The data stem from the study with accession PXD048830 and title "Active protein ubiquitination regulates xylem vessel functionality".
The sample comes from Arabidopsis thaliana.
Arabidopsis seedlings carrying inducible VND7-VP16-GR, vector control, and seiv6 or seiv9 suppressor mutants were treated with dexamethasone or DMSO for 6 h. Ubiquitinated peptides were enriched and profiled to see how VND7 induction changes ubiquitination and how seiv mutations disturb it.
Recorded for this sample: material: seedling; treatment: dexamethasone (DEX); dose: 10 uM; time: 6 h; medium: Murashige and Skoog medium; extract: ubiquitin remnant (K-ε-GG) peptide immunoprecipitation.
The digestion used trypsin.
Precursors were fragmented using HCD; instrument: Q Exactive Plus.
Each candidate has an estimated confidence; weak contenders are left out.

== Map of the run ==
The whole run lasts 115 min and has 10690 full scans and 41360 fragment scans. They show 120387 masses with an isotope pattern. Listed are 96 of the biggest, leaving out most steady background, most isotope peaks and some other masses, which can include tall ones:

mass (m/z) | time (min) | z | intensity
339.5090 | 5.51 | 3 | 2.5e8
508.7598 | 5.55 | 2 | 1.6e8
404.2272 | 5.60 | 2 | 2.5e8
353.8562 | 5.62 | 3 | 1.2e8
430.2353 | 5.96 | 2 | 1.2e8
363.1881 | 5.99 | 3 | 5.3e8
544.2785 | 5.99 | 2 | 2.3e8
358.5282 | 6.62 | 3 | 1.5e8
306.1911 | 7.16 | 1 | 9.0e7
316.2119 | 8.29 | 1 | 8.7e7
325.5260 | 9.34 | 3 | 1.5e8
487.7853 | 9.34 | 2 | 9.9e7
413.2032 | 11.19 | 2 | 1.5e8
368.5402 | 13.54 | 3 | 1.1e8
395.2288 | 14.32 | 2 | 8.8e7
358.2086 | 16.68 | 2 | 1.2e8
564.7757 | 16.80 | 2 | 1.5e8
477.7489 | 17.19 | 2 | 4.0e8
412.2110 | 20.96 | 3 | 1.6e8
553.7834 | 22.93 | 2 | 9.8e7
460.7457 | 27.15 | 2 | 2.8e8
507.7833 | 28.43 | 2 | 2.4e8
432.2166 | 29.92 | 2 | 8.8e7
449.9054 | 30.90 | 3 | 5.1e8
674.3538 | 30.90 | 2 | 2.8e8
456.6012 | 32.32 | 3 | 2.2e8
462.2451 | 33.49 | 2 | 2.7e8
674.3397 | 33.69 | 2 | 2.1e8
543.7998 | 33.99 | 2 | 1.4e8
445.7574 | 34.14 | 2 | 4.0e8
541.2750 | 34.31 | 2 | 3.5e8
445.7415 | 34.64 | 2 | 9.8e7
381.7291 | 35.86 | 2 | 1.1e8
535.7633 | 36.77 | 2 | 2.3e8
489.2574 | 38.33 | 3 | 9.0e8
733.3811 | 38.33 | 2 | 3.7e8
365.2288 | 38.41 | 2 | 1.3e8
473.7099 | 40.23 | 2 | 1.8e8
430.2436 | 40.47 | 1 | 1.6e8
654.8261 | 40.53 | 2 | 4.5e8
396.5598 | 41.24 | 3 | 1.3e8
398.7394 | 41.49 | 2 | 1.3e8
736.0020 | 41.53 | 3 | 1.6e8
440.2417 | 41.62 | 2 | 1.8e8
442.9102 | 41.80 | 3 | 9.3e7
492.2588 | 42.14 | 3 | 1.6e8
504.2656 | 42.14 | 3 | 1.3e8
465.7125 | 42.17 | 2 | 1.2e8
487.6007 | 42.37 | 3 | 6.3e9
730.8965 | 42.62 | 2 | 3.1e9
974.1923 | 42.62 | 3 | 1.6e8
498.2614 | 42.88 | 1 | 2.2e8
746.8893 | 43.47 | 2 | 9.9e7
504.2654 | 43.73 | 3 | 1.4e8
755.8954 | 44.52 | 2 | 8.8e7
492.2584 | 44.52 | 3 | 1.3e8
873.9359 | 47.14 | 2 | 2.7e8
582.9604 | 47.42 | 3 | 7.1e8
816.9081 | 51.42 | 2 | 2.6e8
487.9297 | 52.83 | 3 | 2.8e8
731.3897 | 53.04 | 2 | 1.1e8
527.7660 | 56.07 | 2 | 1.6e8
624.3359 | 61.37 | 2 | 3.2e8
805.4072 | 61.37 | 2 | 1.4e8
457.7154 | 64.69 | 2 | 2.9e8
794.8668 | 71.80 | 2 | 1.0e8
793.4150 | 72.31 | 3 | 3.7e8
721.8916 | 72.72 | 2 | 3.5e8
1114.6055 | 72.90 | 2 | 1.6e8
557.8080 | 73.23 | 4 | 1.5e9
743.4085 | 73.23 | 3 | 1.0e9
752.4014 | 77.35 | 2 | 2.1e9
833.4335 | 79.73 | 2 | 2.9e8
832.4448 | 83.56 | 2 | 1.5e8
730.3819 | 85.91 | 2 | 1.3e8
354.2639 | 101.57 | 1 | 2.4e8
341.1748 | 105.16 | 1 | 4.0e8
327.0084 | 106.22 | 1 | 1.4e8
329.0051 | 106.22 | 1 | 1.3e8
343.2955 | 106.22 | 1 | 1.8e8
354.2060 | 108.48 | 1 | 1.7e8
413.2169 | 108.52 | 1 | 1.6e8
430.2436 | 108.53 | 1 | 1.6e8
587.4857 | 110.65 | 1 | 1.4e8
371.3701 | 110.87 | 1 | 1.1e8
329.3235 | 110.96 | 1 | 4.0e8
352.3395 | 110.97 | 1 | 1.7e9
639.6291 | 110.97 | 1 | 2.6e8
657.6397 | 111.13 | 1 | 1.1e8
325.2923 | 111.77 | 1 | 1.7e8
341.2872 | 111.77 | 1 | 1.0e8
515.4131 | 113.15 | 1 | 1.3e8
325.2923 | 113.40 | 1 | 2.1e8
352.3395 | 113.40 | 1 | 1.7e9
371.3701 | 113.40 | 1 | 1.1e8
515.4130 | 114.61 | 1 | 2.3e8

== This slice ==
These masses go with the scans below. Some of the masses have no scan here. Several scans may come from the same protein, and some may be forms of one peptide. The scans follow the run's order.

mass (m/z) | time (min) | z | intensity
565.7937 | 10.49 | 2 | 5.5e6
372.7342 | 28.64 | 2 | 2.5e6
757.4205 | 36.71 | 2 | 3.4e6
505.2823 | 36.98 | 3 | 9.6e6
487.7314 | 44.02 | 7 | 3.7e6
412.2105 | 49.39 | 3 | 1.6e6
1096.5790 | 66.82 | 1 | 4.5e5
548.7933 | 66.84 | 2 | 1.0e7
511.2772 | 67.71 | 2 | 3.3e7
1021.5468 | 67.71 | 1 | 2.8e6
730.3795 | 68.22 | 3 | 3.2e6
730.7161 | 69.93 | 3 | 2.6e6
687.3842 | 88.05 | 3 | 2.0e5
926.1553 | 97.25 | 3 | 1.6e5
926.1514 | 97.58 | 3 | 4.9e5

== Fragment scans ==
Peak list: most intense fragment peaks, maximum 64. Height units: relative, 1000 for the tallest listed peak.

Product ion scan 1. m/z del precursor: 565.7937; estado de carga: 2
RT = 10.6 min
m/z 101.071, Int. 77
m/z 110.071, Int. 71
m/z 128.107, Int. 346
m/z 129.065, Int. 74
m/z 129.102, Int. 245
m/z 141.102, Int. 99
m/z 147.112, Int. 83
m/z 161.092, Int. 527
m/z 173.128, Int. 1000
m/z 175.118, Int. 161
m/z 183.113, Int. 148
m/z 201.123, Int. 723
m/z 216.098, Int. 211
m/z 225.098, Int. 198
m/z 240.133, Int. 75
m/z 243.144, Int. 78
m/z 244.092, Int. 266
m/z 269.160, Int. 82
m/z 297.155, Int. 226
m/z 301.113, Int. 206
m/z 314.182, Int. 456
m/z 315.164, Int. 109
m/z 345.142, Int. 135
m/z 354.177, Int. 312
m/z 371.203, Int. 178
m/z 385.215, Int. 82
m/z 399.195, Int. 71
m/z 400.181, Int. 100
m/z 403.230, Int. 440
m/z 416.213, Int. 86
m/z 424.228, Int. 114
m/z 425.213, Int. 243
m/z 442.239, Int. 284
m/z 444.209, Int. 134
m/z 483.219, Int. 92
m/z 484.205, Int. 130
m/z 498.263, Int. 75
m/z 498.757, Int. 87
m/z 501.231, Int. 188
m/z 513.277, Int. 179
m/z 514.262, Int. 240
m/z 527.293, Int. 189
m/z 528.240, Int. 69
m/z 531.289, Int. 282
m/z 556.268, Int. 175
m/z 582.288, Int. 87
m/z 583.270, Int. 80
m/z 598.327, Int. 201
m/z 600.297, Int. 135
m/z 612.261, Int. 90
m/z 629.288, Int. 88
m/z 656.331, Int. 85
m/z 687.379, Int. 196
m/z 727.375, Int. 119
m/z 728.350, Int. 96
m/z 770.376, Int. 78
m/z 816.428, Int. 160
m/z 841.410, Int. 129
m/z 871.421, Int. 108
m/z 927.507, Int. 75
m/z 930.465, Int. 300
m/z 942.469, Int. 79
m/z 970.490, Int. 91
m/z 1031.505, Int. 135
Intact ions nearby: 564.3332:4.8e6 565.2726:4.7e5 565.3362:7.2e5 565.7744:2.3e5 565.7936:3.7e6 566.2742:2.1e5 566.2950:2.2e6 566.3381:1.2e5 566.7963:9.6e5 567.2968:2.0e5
Assigned peaks: 101.07 imm. Q, 161.09 y2, 173.13 a2, 183.11 b2-H2O, 201.12 b2, 216.10 internal TN, 244.09 internal NE, 297.16 b3-H2O, 301.11 internal NEG, 314.18 internal K(+114.04)A, 315.16 b3, 345.14 internal TNE, 371.20 internal QK(+114.04), 400.18 internal NEGV, 403.23 y3, 416.21 a4, 442.24 internal QK(+114.04)A, 444.21 b4, 483.22 b5-H2O, 484.21 b5-NH3, 501.23 b5, 513.28 y4-H2O, 514.26 y4-NH3, 527.29 internal GVQK(+114.04), 531.29 y4, 582.29 b6-H2O, 583.27 b6-NH3, 600.30 b6, 687.38 y6, 728.35 b7, 816.43 y7, 930.47 y8, 970.49 b8, 1031.51 y9
Call: VTNEGVQK(+114.04)AA
Probability correct: 99%

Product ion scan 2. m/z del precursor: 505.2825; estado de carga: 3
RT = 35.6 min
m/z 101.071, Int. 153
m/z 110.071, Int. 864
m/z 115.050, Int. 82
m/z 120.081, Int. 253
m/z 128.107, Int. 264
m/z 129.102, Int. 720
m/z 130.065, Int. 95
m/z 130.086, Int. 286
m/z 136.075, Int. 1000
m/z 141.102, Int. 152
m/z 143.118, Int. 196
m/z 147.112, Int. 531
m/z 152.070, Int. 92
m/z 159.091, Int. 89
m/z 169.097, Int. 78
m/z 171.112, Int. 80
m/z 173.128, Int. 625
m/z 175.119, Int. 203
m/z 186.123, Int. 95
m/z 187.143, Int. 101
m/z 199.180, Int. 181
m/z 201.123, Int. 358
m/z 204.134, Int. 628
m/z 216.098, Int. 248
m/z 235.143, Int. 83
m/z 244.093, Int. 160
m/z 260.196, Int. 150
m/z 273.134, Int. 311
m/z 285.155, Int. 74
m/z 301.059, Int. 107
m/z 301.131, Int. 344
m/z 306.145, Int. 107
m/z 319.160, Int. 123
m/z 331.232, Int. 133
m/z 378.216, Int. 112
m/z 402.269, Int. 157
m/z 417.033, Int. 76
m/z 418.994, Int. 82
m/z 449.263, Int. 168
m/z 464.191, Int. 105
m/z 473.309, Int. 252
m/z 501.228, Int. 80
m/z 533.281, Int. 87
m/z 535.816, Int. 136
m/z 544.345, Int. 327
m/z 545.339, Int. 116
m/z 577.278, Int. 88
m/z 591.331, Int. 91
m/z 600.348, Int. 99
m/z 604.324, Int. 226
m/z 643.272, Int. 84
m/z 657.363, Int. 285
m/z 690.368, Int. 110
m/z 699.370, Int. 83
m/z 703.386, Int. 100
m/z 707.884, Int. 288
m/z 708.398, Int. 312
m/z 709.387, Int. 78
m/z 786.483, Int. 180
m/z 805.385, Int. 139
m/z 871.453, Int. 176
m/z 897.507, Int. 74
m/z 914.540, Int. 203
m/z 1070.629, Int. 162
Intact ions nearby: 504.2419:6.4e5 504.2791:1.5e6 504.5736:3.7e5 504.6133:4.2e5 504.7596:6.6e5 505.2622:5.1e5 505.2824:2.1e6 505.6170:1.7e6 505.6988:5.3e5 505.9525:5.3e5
Relative to scan 1, the neutral mass is about 383.25 Da heavier. The peaks in common include that scan's b2 and b5. Moved by the same mass: scan 1's y2 to 544.35 (y6 here), y3 to 786.48 (y7 here), y4 to 914.54 (y8 here), y6 to 1070.63 (y10 here).
Assigned peaks: 101.07 imm. Q, 129.10 y1-H2O, 130.09 y1-NH3, 147.11 y1, 173.13 a2, 201.12 b2, 260.20 y2, 285.16 internal GVQ, 331.23 y3, 402.27 y4, 449.26 y8-NH3(2+), 473.31 y5, 501.23 b5, 535.82 y10(2+), 544.35 y6, 591.33 y11-H2O(2+), 600.35 y11(2+), 657.36 y12(2+), 699.37 y13-NH3(2+), 707.88 y13(2+), 786.48 y7, 897.51 y8-NH3, 914.54 y8, 1070.63 y10
Call: VTNEGVQK(+114.04)AAAALK
Probability correct: 99%

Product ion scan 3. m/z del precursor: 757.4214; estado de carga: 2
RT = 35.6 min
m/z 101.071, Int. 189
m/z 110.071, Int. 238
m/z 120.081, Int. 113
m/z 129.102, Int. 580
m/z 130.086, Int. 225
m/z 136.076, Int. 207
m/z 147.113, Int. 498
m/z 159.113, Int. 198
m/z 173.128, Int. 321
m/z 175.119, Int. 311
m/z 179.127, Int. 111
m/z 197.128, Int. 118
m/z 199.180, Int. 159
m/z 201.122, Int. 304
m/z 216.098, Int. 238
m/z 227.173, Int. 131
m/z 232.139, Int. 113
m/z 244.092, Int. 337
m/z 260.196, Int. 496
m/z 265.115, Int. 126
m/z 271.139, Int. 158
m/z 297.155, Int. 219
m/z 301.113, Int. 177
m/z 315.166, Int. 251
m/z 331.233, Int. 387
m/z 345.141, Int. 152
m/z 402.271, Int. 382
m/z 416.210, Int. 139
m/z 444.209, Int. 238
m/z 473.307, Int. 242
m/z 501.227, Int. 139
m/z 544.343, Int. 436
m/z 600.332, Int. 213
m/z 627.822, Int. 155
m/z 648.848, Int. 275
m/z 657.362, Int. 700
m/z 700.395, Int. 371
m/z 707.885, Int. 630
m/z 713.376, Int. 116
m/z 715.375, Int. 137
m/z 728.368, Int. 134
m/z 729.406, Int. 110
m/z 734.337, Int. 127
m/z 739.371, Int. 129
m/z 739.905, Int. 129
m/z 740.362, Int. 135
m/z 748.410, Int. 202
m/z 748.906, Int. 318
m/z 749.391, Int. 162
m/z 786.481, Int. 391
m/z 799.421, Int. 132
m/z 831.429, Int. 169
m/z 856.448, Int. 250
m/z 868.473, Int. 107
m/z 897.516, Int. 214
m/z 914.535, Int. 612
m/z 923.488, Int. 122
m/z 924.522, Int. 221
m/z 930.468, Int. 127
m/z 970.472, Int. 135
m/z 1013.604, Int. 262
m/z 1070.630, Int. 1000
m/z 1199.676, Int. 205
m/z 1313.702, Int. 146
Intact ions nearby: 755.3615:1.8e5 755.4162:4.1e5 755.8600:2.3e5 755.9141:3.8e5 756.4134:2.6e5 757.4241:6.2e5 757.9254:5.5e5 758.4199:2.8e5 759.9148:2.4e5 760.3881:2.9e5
Same neutral mass as scan 2, in a different charge state and at about the same time. Shared peaks include scan 2's y4, y5, y6, y7, y8, y10, y12(2+) and y13(2+).
Assigned peaks: 101.07 imm. Q, 129.10 y1-H2O, 130.09 y1-NH3, 147.11 y1, 173.13 a2, 201.12 b2, 216.10 internal TN, 244.09 internal NE, 260.20 y2, 297.16 b3-H2O, 301.11 internal NEG, 315.17 b3, 331.23 y3, 345.14 internal TNE, 402.27 y4, 416.21 a4, 444.21 b4, 473.31 y5, 501.23 b5, 544.34 y6, 600.33 y11(2+), 627.82 b12(2+), 648.85 y12-NH3(2+), 657.36 y12(2+), 707.89 y13(2+), 728.37 b7, 748.41 parent-H2O(2+), 748.91 parent-NH3(2+), 786.48 y7, 897.52 y8-NH3, 914.54 y8, 1013.60 y9, 1070.63 y10, 1199.68 y11, 1313.70 y12
Call: VTNEGVQK(+114.04)AAAALK
Probability correct: 99%

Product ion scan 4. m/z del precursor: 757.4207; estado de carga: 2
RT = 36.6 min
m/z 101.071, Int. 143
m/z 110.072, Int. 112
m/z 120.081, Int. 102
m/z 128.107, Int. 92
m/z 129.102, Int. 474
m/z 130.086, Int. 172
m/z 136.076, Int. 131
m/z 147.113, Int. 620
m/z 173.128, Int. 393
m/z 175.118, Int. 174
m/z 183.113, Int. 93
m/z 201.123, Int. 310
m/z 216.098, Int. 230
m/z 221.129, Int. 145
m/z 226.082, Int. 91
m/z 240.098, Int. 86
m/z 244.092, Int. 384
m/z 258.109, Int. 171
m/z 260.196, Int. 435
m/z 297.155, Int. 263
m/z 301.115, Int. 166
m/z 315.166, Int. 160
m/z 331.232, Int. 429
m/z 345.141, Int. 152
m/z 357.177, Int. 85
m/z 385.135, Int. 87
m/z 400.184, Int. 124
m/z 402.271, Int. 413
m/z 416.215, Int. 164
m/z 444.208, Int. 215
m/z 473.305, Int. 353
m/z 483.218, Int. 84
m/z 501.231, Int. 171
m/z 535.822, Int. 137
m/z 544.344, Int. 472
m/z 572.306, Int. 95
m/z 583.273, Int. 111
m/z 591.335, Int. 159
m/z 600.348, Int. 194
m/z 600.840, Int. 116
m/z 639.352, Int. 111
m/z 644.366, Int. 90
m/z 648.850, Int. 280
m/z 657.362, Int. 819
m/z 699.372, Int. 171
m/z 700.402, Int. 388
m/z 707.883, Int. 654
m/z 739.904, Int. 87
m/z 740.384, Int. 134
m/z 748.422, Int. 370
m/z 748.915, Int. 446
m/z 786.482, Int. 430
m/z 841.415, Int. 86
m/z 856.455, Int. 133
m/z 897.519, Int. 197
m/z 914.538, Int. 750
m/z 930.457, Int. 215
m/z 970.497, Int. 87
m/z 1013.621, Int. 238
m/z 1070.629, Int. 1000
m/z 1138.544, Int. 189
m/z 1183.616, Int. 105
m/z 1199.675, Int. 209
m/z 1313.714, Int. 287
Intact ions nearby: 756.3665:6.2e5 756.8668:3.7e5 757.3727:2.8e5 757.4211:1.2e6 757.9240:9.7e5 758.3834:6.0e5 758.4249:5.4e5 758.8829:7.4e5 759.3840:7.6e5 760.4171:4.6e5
Same neutral mass as scan 2, at another charge. Recurring here: that scan's y6, y7, y8, y10, y10(2+), y11(2+), y12(2+) and y13(2+).
Assigned peaks: 101.07 imm. Q, 129.10 y1-H2O, 130.09 y1-NH3, 147.11 y1, 173.13 a2, 183.11 b2-H2O, 201.12 b2, 216.10 internal TN, 226.08 internal NE-H2O, 244.09 internal NE, 260.20 y2, 297.16 b3-H2O, 301.12 internal NEG, 315.17 b3, 331.23 y3, 345.14 internal TNE, 400.18 internal NEGV, 402.27 y4, 416.22 a4, 444.21 b4, 473.31 y5, 483.22 b5-H2O, 501.23 b5, 535.82 y10(2+), 544.34 y6, 583.27 b6-NH3, 591.34 y11-H2O(2+), 600.35 y11(2+), 648.85 y12-NH3(2+), 657.36 y12(2+), 699.37 y13-NH3(2+), 707.88 y13(2+), 748.42 parent-H2O(2+), 748.92 parent-NH3(2+), 786.48 y7, 897.52 y8-NH3, 914.54 y8, 970.50 b8, 1013.62 y9, 1070.63 y10, 1183.62 b11, 1199.68 y11, 1313.71 y12
Call: VTNEGVQK(+114.04)AAAALK
Probability correct: 99%

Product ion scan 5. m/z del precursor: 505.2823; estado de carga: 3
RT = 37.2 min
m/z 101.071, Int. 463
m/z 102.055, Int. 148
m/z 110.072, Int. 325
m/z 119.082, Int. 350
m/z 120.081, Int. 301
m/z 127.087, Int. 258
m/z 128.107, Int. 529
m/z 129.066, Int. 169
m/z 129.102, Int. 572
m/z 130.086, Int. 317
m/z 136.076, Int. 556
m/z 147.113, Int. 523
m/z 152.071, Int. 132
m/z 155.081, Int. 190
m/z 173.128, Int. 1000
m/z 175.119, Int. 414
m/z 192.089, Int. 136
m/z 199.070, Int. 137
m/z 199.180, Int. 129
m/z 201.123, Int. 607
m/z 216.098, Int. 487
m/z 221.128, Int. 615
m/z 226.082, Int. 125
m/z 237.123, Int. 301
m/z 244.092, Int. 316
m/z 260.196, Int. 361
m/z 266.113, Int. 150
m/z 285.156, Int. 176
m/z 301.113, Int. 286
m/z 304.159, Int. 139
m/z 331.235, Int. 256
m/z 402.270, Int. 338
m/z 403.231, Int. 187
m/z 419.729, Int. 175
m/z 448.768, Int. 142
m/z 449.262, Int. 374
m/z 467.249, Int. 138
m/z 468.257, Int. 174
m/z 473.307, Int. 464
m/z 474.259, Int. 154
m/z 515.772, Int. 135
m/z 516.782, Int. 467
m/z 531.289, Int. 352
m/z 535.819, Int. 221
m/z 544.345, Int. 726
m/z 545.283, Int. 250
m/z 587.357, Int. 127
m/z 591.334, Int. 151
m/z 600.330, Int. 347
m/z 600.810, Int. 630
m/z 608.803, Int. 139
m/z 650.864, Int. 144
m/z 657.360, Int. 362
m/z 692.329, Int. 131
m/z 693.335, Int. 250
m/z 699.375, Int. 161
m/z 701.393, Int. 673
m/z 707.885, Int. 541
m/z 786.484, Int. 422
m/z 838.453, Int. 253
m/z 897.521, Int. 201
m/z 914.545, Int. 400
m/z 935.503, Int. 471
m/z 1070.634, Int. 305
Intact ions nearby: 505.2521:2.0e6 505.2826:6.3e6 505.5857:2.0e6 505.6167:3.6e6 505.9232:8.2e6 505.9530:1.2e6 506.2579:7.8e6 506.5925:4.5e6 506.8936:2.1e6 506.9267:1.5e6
The same precursor as scan 2, but 2 min later. The peaks in common include that scan's y5, y6, y7, y8, y10, y10(2+), y12(2+) and y13(2+).
Assigned peaks: 101.07 imm. Q, 102.06 imm. E, 129.10 y1-H2O, 130.09 y1-NH3, 147.11 y1, 173.13 a2, 201.12 b2, 260.20 y2, 285.16 internal GVQ, 301.11 internal NEG, 331.24 y3, 402.27 y4, 449.26 y8-NH3(2+), 473.31 y5, 535.82 y10(2+), 544.35 y6, 591.33 y11-H2O(2+), 657.36 y12(2+), 699.38 y13-NH3(2+), 707.89 y13(2+), 786.48 y7, 897.52 y8-NH3, 914.55 y8, 1070.63 y10
Call: VTNEGVQK(+114.04)AAAALK
Probability correct: 99%

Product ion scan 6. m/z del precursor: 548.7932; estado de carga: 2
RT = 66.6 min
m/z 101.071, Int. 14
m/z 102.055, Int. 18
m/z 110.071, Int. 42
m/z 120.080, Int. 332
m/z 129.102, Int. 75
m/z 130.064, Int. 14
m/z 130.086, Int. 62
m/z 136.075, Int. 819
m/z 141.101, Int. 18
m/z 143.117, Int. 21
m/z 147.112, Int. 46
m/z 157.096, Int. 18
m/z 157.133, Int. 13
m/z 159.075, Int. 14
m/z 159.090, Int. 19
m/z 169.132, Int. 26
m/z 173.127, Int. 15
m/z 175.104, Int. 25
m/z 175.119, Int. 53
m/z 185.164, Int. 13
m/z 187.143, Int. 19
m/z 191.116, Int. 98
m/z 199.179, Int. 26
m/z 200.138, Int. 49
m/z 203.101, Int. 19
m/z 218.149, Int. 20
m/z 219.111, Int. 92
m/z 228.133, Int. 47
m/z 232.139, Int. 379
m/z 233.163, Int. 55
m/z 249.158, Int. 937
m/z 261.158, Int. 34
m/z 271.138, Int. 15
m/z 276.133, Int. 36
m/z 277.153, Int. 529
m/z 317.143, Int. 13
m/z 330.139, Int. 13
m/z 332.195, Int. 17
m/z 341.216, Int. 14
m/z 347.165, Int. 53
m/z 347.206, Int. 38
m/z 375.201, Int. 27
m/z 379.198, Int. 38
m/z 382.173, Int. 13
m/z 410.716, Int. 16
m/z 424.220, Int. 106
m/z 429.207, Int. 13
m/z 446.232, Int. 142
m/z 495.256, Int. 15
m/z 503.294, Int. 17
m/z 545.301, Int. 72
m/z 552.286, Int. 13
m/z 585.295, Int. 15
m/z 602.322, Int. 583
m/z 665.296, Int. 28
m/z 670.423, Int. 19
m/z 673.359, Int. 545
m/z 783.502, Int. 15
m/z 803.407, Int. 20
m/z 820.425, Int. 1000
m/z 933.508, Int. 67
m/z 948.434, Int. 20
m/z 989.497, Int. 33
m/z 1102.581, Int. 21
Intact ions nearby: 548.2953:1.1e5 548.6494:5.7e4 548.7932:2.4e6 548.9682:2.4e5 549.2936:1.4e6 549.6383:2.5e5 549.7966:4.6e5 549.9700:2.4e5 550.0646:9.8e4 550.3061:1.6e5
Assigned peaks: 120.08 imm. F, 129.10 internal GV-CO, 136.08 imm. Y, 157.10 internal GV, 175.12 y1, 191.12 internal FA-CO, 219.11 internal FA, 228.13 internal AGV, 232.14 y2, 233.16 internal LF-CO, 249.16 a2, 261.16 internal LF, 276.13 internal FAG, 277.15 b2, 330.14 y3-NH3, 332.20 internal LFA, 347.17 y3, 375.20 internal FAGV, 410.72 y8(2+), 424.22 b3, 429.21 y4-NH3, 446.23 y4, 495.26 b4, 545.30 y5, 585.30 y6-NH3, 602.32 y6, 673.36 y7, 803.41 y8-NH3, 820.43 y8, 933.51 y9
Call: YLFAGVVDGR
Probability correct: 99%

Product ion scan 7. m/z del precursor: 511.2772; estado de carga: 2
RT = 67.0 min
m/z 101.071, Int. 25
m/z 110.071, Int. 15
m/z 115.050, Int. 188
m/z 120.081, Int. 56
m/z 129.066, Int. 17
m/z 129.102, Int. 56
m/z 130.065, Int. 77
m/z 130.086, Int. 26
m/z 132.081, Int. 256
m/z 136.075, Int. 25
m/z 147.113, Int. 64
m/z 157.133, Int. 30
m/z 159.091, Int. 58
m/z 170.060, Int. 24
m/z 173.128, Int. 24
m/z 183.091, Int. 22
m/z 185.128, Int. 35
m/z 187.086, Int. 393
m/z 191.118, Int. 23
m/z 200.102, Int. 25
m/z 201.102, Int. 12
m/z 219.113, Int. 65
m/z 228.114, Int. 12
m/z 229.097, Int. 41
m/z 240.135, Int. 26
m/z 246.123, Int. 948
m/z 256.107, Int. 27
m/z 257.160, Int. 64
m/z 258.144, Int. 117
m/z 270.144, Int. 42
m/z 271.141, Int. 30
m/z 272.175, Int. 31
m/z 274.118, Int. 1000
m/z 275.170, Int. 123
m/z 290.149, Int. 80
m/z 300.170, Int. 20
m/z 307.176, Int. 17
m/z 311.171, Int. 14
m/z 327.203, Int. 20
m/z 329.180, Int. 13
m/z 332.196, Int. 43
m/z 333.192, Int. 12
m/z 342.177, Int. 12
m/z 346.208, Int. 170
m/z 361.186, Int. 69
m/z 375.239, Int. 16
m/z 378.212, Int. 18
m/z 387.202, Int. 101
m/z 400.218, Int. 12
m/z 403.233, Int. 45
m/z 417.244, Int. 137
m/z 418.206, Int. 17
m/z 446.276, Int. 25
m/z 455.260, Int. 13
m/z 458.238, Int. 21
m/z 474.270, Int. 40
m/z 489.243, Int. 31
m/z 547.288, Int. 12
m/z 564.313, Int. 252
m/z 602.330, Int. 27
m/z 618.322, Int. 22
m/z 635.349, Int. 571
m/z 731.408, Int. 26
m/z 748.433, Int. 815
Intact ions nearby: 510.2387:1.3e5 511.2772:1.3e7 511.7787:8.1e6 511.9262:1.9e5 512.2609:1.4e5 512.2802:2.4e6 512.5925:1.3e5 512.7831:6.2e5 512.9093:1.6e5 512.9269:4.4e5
Assigned peaks: 101.07 imm. Q, 120.08 imm. F, 129.10 y1-H2O, 130.09 y1-NH3, 147.11 y1, 157.13 internal LA-CO, 159.09 imm. W, 185.13 internal LA, 191.12 internal AF-CO, 200.10 internal AQ, 219.11 internal AF, 246.12 a2, 256.11 b2-H2O, 257.16 y2-H2O, 258.14 y2-NH3, 271.14 internal AAQ, 272.18 internal WL-CO, 274.12 b2, 275.17 y2, 290.15 internal AFA, 300.17 internal WL, 329.18 y3-NH3, 332.20 internal LAF, 346.21 y3, 361.19 internal AFAA, 387.20 b3, 400.22 y4-NH3, 403.23 internal LAFA, 417.24 y4, 418.21 internal FAAQ, 458.24 b4, 547.29 y5-NH3, 564.31 y5, 618.32 y6-NH3, 635.35 y6, 731.41 y7-NH3, 748.43 y7
Call: SWLAFAAQK
Probability correct: 99%

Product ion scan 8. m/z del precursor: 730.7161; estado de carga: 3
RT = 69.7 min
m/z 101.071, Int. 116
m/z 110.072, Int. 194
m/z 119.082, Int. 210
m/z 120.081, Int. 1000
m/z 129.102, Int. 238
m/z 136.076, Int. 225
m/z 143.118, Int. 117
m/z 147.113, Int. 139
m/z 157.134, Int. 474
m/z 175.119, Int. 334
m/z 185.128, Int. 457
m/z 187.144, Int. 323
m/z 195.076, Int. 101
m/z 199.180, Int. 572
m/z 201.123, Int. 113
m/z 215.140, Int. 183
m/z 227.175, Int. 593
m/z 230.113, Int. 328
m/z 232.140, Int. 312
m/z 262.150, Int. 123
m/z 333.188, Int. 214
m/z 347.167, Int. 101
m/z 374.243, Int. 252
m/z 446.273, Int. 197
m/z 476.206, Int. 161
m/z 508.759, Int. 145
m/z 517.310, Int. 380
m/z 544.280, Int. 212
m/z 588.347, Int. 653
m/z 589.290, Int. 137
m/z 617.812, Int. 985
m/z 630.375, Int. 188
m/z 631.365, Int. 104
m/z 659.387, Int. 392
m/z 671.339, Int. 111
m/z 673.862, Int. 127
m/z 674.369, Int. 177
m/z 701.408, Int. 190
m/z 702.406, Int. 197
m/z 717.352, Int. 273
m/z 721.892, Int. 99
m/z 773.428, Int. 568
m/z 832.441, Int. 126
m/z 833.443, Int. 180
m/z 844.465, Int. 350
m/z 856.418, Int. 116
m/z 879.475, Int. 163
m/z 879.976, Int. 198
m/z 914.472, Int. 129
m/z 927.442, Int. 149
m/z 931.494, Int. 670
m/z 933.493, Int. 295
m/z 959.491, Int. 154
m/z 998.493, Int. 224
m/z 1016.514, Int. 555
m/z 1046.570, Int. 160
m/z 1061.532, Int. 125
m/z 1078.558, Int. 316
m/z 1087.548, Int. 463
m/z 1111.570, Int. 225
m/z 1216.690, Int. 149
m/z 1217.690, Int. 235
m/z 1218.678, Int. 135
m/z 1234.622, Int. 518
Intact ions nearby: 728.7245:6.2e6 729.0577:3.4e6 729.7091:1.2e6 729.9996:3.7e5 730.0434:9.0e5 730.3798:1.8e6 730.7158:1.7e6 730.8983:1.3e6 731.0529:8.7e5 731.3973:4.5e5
Assigned peaks: 101.07 imm. Q, 120.08 imm. F, 157.13 a2, 175.12 y1, 185.13 b2, 262.15 y2, 333.19 y3, 446.27 y4, 517.31 y5, 588.35 y6, 659.39 y7, 773.43 y8, 844.47 y9, 914.47 y10-NH3, 927.44 b8, 931.49 y10, 998.49 b9, 1061.53 y11-NH3, 1078.56 y11, 1111.57 b10
Call: ALAGQK(+114.04)DEALFSANAAALASR via the M+1 peak
Probability correct: 99%

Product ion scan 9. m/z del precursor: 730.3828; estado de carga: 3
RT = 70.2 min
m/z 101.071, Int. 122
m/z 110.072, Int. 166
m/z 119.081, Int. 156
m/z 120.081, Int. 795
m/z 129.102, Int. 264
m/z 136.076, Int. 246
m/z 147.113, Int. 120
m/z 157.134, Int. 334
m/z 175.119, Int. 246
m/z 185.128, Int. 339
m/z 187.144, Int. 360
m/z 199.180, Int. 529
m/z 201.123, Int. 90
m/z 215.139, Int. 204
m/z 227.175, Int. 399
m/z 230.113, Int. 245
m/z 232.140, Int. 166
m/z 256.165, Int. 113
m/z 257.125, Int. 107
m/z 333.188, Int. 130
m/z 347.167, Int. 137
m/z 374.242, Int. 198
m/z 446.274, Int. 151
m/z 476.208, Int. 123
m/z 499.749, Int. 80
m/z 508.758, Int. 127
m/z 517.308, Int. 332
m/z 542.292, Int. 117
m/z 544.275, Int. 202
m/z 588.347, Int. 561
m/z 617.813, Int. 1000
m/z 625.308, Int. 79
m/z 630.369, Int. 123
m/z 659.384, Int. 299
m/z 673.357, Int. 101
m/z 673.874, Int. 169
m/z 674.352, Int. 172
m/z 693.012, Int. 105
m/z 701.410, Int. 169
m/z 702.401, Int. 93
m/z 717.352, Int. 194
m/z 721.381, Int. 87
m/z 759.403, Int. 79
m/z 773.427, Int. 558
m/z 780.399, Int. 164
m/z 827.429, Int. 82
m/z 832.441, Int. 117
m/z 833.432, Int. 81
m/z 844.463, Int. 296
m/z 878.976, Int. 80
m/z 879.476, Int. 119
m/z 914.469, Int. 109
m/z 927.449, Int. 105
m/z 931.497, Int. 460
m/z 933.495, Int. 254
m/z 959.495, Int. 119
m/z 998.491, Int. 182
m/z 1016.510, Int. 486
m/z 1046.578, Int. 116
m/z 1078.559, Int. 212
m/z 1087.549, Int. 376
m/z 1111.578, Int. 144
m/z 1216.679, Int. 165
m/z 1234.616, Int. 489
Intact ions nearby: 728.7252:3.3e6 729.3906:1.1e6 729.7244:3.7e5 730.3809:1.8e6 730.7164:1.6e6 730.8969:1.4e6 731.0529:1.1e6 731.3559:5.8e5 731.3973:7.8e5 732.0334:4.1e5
Assigned peaks: 101.07 imm. Q, 120.08 imm. F, 157.13 a2, 175.12 y1, 185.13 b2, 256.17 b3, 257.13 internal AGQ, 333.19 y3, 446.27 y4, 499.75 b9(2+), 517.31 y5, 588.35 y6, 659.38 y7, 773.43 y8, 780.40 b7-H2O, 844.46 y9, 914.47 y10-NH3, 927.45 b8, 931.50 y10, 998.49 b9, 1078.56 y11, 1111.58 b10
Call: ALAGQK(+114.04)DEALFSANAAALASR
Probability correct: 99%

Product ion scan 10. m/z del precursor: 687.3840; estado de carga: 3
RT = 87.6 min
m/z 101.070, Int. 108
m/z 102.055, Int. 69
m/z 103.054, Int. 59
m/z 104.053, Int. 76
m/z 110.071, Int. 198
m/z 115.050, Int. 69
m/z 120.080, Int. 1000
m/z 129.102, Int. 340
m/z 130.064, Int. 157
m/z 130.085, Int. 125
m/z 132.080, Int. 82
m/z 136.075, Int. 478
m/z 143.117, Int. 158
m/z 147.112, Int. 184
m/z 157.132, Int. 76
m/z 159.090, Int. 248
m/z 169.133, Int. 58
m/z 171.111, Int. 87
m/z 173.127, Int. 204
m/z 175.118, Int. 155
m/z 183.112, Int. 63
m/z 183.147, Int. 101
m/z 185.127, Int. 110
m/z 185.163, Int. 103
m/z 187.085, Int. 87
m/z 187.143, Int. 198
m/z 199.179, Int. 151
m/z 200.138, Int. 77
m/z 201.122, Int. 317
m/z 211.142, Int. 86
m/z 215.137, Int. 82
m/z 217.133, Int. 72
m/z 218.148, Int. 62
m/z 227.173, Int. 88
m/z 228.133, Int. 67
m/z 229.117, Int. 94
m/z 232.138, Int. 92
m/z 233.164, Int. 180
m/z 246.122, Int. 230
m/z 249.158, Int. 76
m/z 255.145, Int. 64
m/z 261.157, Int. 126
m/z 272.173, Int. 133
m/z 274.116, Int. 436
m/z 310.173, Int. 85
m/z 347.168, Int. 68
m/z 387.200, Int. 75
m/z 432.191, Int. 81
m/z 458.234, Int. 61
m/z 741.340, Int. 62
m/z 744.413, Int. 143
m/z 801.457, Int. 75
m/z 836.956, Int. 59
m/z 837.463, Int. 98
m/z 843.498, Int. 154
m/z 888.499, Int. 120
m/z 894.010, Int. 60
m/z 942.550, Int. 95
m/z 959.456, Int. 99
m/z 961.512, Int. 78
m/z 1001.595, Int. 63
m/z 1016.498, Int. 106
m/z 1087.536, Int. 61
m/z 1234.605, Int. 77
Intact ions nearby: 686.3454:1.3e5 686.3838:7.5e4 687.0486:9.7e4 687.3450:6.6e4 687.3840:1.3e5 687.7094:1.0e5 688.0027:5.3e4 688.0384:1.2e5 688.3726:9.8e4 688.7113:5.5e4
Assigned peaks: 101.07 imm. Q, 102.06 imm. E, 120.08 imm. F, 129.10 y1-H2O, 130.09 y1-NH3, 147.11 y1, 159.09 imm. W, 200.14 y2-H2O, 201.12 y2-NH3, 218.15 y2, 246.12 a2, 274.12 b2, 387.20 b3, 458.23 b4, 744.41 y7, 801.46 y14(2+), 836.96 y15(2+), 837.46 y15(2+) M+1, 843.50 y8, 942.55 y9
Call: SWLAFAAQK(+114.04)VVEVNALAK via the M+1 peak
Probability correct: 90%

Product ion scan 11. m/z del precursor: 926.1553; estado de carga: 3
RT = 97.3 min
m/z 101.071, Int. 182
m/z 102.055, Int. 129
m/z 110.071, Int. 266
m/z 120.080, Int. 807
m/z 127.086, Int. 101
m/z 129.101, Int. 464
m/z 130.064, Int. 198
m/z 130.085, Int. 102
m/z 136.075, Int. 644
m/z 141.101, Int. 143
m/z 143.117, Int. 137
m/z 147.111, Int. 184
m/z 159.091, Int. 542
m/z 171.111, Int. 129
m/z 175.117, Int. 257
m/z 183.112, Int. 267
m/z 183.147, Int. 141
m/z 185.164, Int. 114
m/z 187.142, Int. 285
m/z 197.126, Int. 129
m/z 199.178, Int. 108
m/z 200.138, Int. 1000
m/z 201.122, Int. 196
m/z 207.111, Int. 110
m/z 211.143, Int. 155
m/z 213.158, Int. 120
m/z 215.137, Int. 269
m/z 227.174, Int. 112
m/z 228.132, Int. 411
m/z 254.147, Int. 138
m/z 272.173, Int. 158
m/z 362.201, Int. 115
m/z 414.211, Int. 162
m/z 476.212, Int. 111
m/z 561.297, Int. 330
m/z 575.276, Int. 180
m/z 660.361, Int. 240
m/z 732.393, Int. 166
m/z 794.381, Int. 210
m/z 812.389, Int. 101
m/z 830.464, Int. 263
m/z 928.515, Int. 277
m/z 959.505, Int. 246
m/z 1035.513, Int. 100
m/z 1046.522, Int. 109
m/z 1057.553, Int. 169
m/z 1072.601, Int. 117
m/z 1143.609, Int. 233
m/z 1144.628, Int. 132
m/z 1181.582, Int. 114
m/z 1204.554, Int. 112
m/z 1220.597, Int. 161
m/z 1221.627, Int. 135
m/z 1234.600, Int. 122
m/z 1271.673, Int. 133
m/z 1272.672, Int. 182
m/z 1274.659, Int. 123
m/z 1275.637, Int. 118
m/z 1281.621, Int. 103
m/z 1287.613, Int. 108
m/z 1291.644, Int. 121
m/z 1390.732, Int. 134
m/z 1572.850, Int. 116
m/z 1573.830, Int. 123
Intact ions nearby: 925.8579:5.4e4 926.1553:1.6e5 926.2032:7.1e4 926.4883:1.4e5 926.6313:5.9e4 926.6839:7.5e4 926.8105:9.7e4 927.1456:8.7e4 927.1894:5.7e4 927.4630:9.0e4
Assigned peaks: 101.07 imm. Q, 102.06 imm. E, 120.08 imm. F, 129.10 y1-H2O, 130.09 y1-NH3, 147.11 y1, 159.09 imm. W, 200.14 a2, 228.13 b2, 414.21 b3, 561.30 y4, 660.36 y5, 830.46 y7, 959.51 y8, 1072.60 y9, 1143.61 y10, 1271.67 y11, 1272.67 y11 M+1, 1274.66 y23(2+), 1572.85 y14
Call: NIWANDFAASLSTLQALEGIVGK(+114.04)DK via the M+1 peak
Probability correct: 60%
Alternative assignments: NIWAN(+0.98)DFAASLSTLQALEGIVGK(+114.04)DK (confidence 25%)
Deamidation and a 13C precursor both add about 1 Da.

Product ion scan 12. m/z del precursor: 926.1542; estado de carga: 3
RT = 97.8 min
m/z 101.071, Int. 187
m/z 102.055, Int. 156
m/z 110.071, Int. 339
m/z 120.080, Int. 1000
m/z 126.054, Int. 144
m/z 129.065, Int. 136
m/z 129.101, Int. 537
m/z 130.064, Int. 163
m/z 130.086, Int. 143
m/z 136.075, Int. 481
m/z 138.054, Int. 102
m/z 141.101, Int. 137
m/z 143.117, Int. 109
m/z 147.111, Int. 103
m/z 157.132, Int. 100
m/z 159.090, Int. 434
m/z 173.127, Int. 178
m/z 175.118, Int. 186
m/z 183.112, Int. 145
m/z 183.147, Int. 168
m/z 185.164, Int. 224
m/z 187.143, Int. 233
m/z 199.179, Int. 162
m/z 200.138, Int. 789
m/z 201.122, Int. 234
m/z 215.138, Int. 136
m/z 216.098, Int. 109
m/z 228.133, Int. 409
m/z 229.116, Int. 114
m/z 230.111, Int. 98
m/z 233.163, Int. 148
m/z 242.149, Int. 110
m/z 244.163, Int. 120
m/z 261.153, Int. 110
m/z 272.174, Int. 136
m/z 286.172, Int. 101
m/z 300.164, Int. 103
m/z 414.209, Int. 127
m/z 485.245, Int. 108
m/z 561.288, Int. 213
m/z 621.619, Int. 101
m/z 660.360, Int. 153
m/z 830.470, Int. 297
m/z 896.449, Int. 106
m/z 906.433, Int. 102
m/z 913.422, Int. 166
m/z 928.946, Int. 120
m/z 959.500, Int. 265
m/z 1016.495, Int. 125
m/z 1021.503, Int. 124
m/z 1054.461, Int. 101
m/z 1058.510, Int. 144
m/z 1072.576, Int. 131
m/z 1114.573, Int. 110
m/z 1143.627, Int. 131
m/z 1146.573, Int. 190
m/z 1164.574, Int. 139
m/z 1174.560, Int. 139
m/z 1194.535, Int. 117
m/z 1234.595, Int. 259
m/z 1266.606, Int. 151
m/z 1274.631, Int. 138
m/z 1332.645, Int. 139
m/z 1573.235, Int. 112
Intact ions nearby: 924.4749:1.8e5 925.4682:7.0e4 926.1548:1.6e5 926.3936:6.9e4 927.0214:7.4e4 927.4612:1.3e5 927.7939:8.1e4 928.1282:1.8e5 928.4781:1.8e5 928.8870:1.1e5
Assigned peaks: 101.07 imm. Q, 102.06 imm. E, 120.08 imm. F, 129.10 y1-H2O, 130.09 y1-NH3, 147.11 y1, 159.09 imm. W, 200.14 a2, 228.13 b2, 230.11 internal AAS, 414.21 b3, 485.25 b4, 561.29 y4, 660.36 y5, 830.47 y7, 959.50 y8, 1072.58 y9, 1143.63 y10, 1274.63 y23(2+)
Call: NIWANDFAASLSTLQALEGIVGK(+114.04)DK via the M+1 peak
Probability correct: 65%
Alternative assignments: NIWANDFAASLSTLQALEGIVGKDK(+114.04) via the M+1 peak (confidence 25%)
The site of the modification is ambiguous.

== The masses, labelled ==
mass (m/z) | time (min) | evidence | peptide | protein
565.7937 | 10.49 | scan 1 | VTNEGVQK(+114.04)AA | MS1
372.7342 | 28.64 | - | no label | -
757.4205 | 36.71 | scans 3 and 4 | VTNEGVQK(+114.04)AAAALK | MS1
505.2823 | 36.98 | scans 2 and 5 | VTNEGVQK(+114.04)AAAALK | MS1
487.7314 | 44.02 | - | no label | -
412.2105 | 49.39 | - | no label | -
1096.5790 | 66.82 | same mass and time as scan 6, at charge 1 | YLFAGVVDGR | MS1 (or a close relative)
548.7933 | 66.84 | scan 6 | YLFAGVVDGR | MS1 (or a close relative)
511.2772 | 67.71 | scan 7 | SWLAFAAQK | MS1 (or a close relative)
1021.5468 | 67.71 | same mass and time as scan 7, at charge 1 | SWLAFAAQK | MS1 (or a close relative)
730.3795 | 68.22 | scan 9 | ALAGQK(+114.04)DEALFSANAAALASR | MS1
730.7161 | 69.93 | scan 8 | ALAGQK(+114.04)DEALFSANAAALASR via the M+1 peak | MS1
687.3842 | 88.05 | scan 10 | SWLAFAAQK(+114.04)VVEVNALAK via the M+1 peak | MS1 (or a close relative)
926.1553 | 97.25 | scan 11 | NIWANDFAASLSTLQALEGIVGK(+114.04)DK via the M+1 peak (uncertain) | MS1
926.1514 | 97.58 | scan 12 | NIWANDFAASLSTLQALEGIVGK(+114.04)DK via the M+1 peak (site uncertain) | MS1

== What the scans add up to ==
- Scans 1, 2, 3, 4, 5, 6, 7, 8, 9, 10, 11 and 12: 7 peptides of 5-methyltetrahydropteroyltriglutamate--homocysteine methyltransferase 1 (MS1, O50008). These scans cover residues 287-321, 349-387 and 393-406 of its 765 residues. 3 of the peptides could also come from a close relative.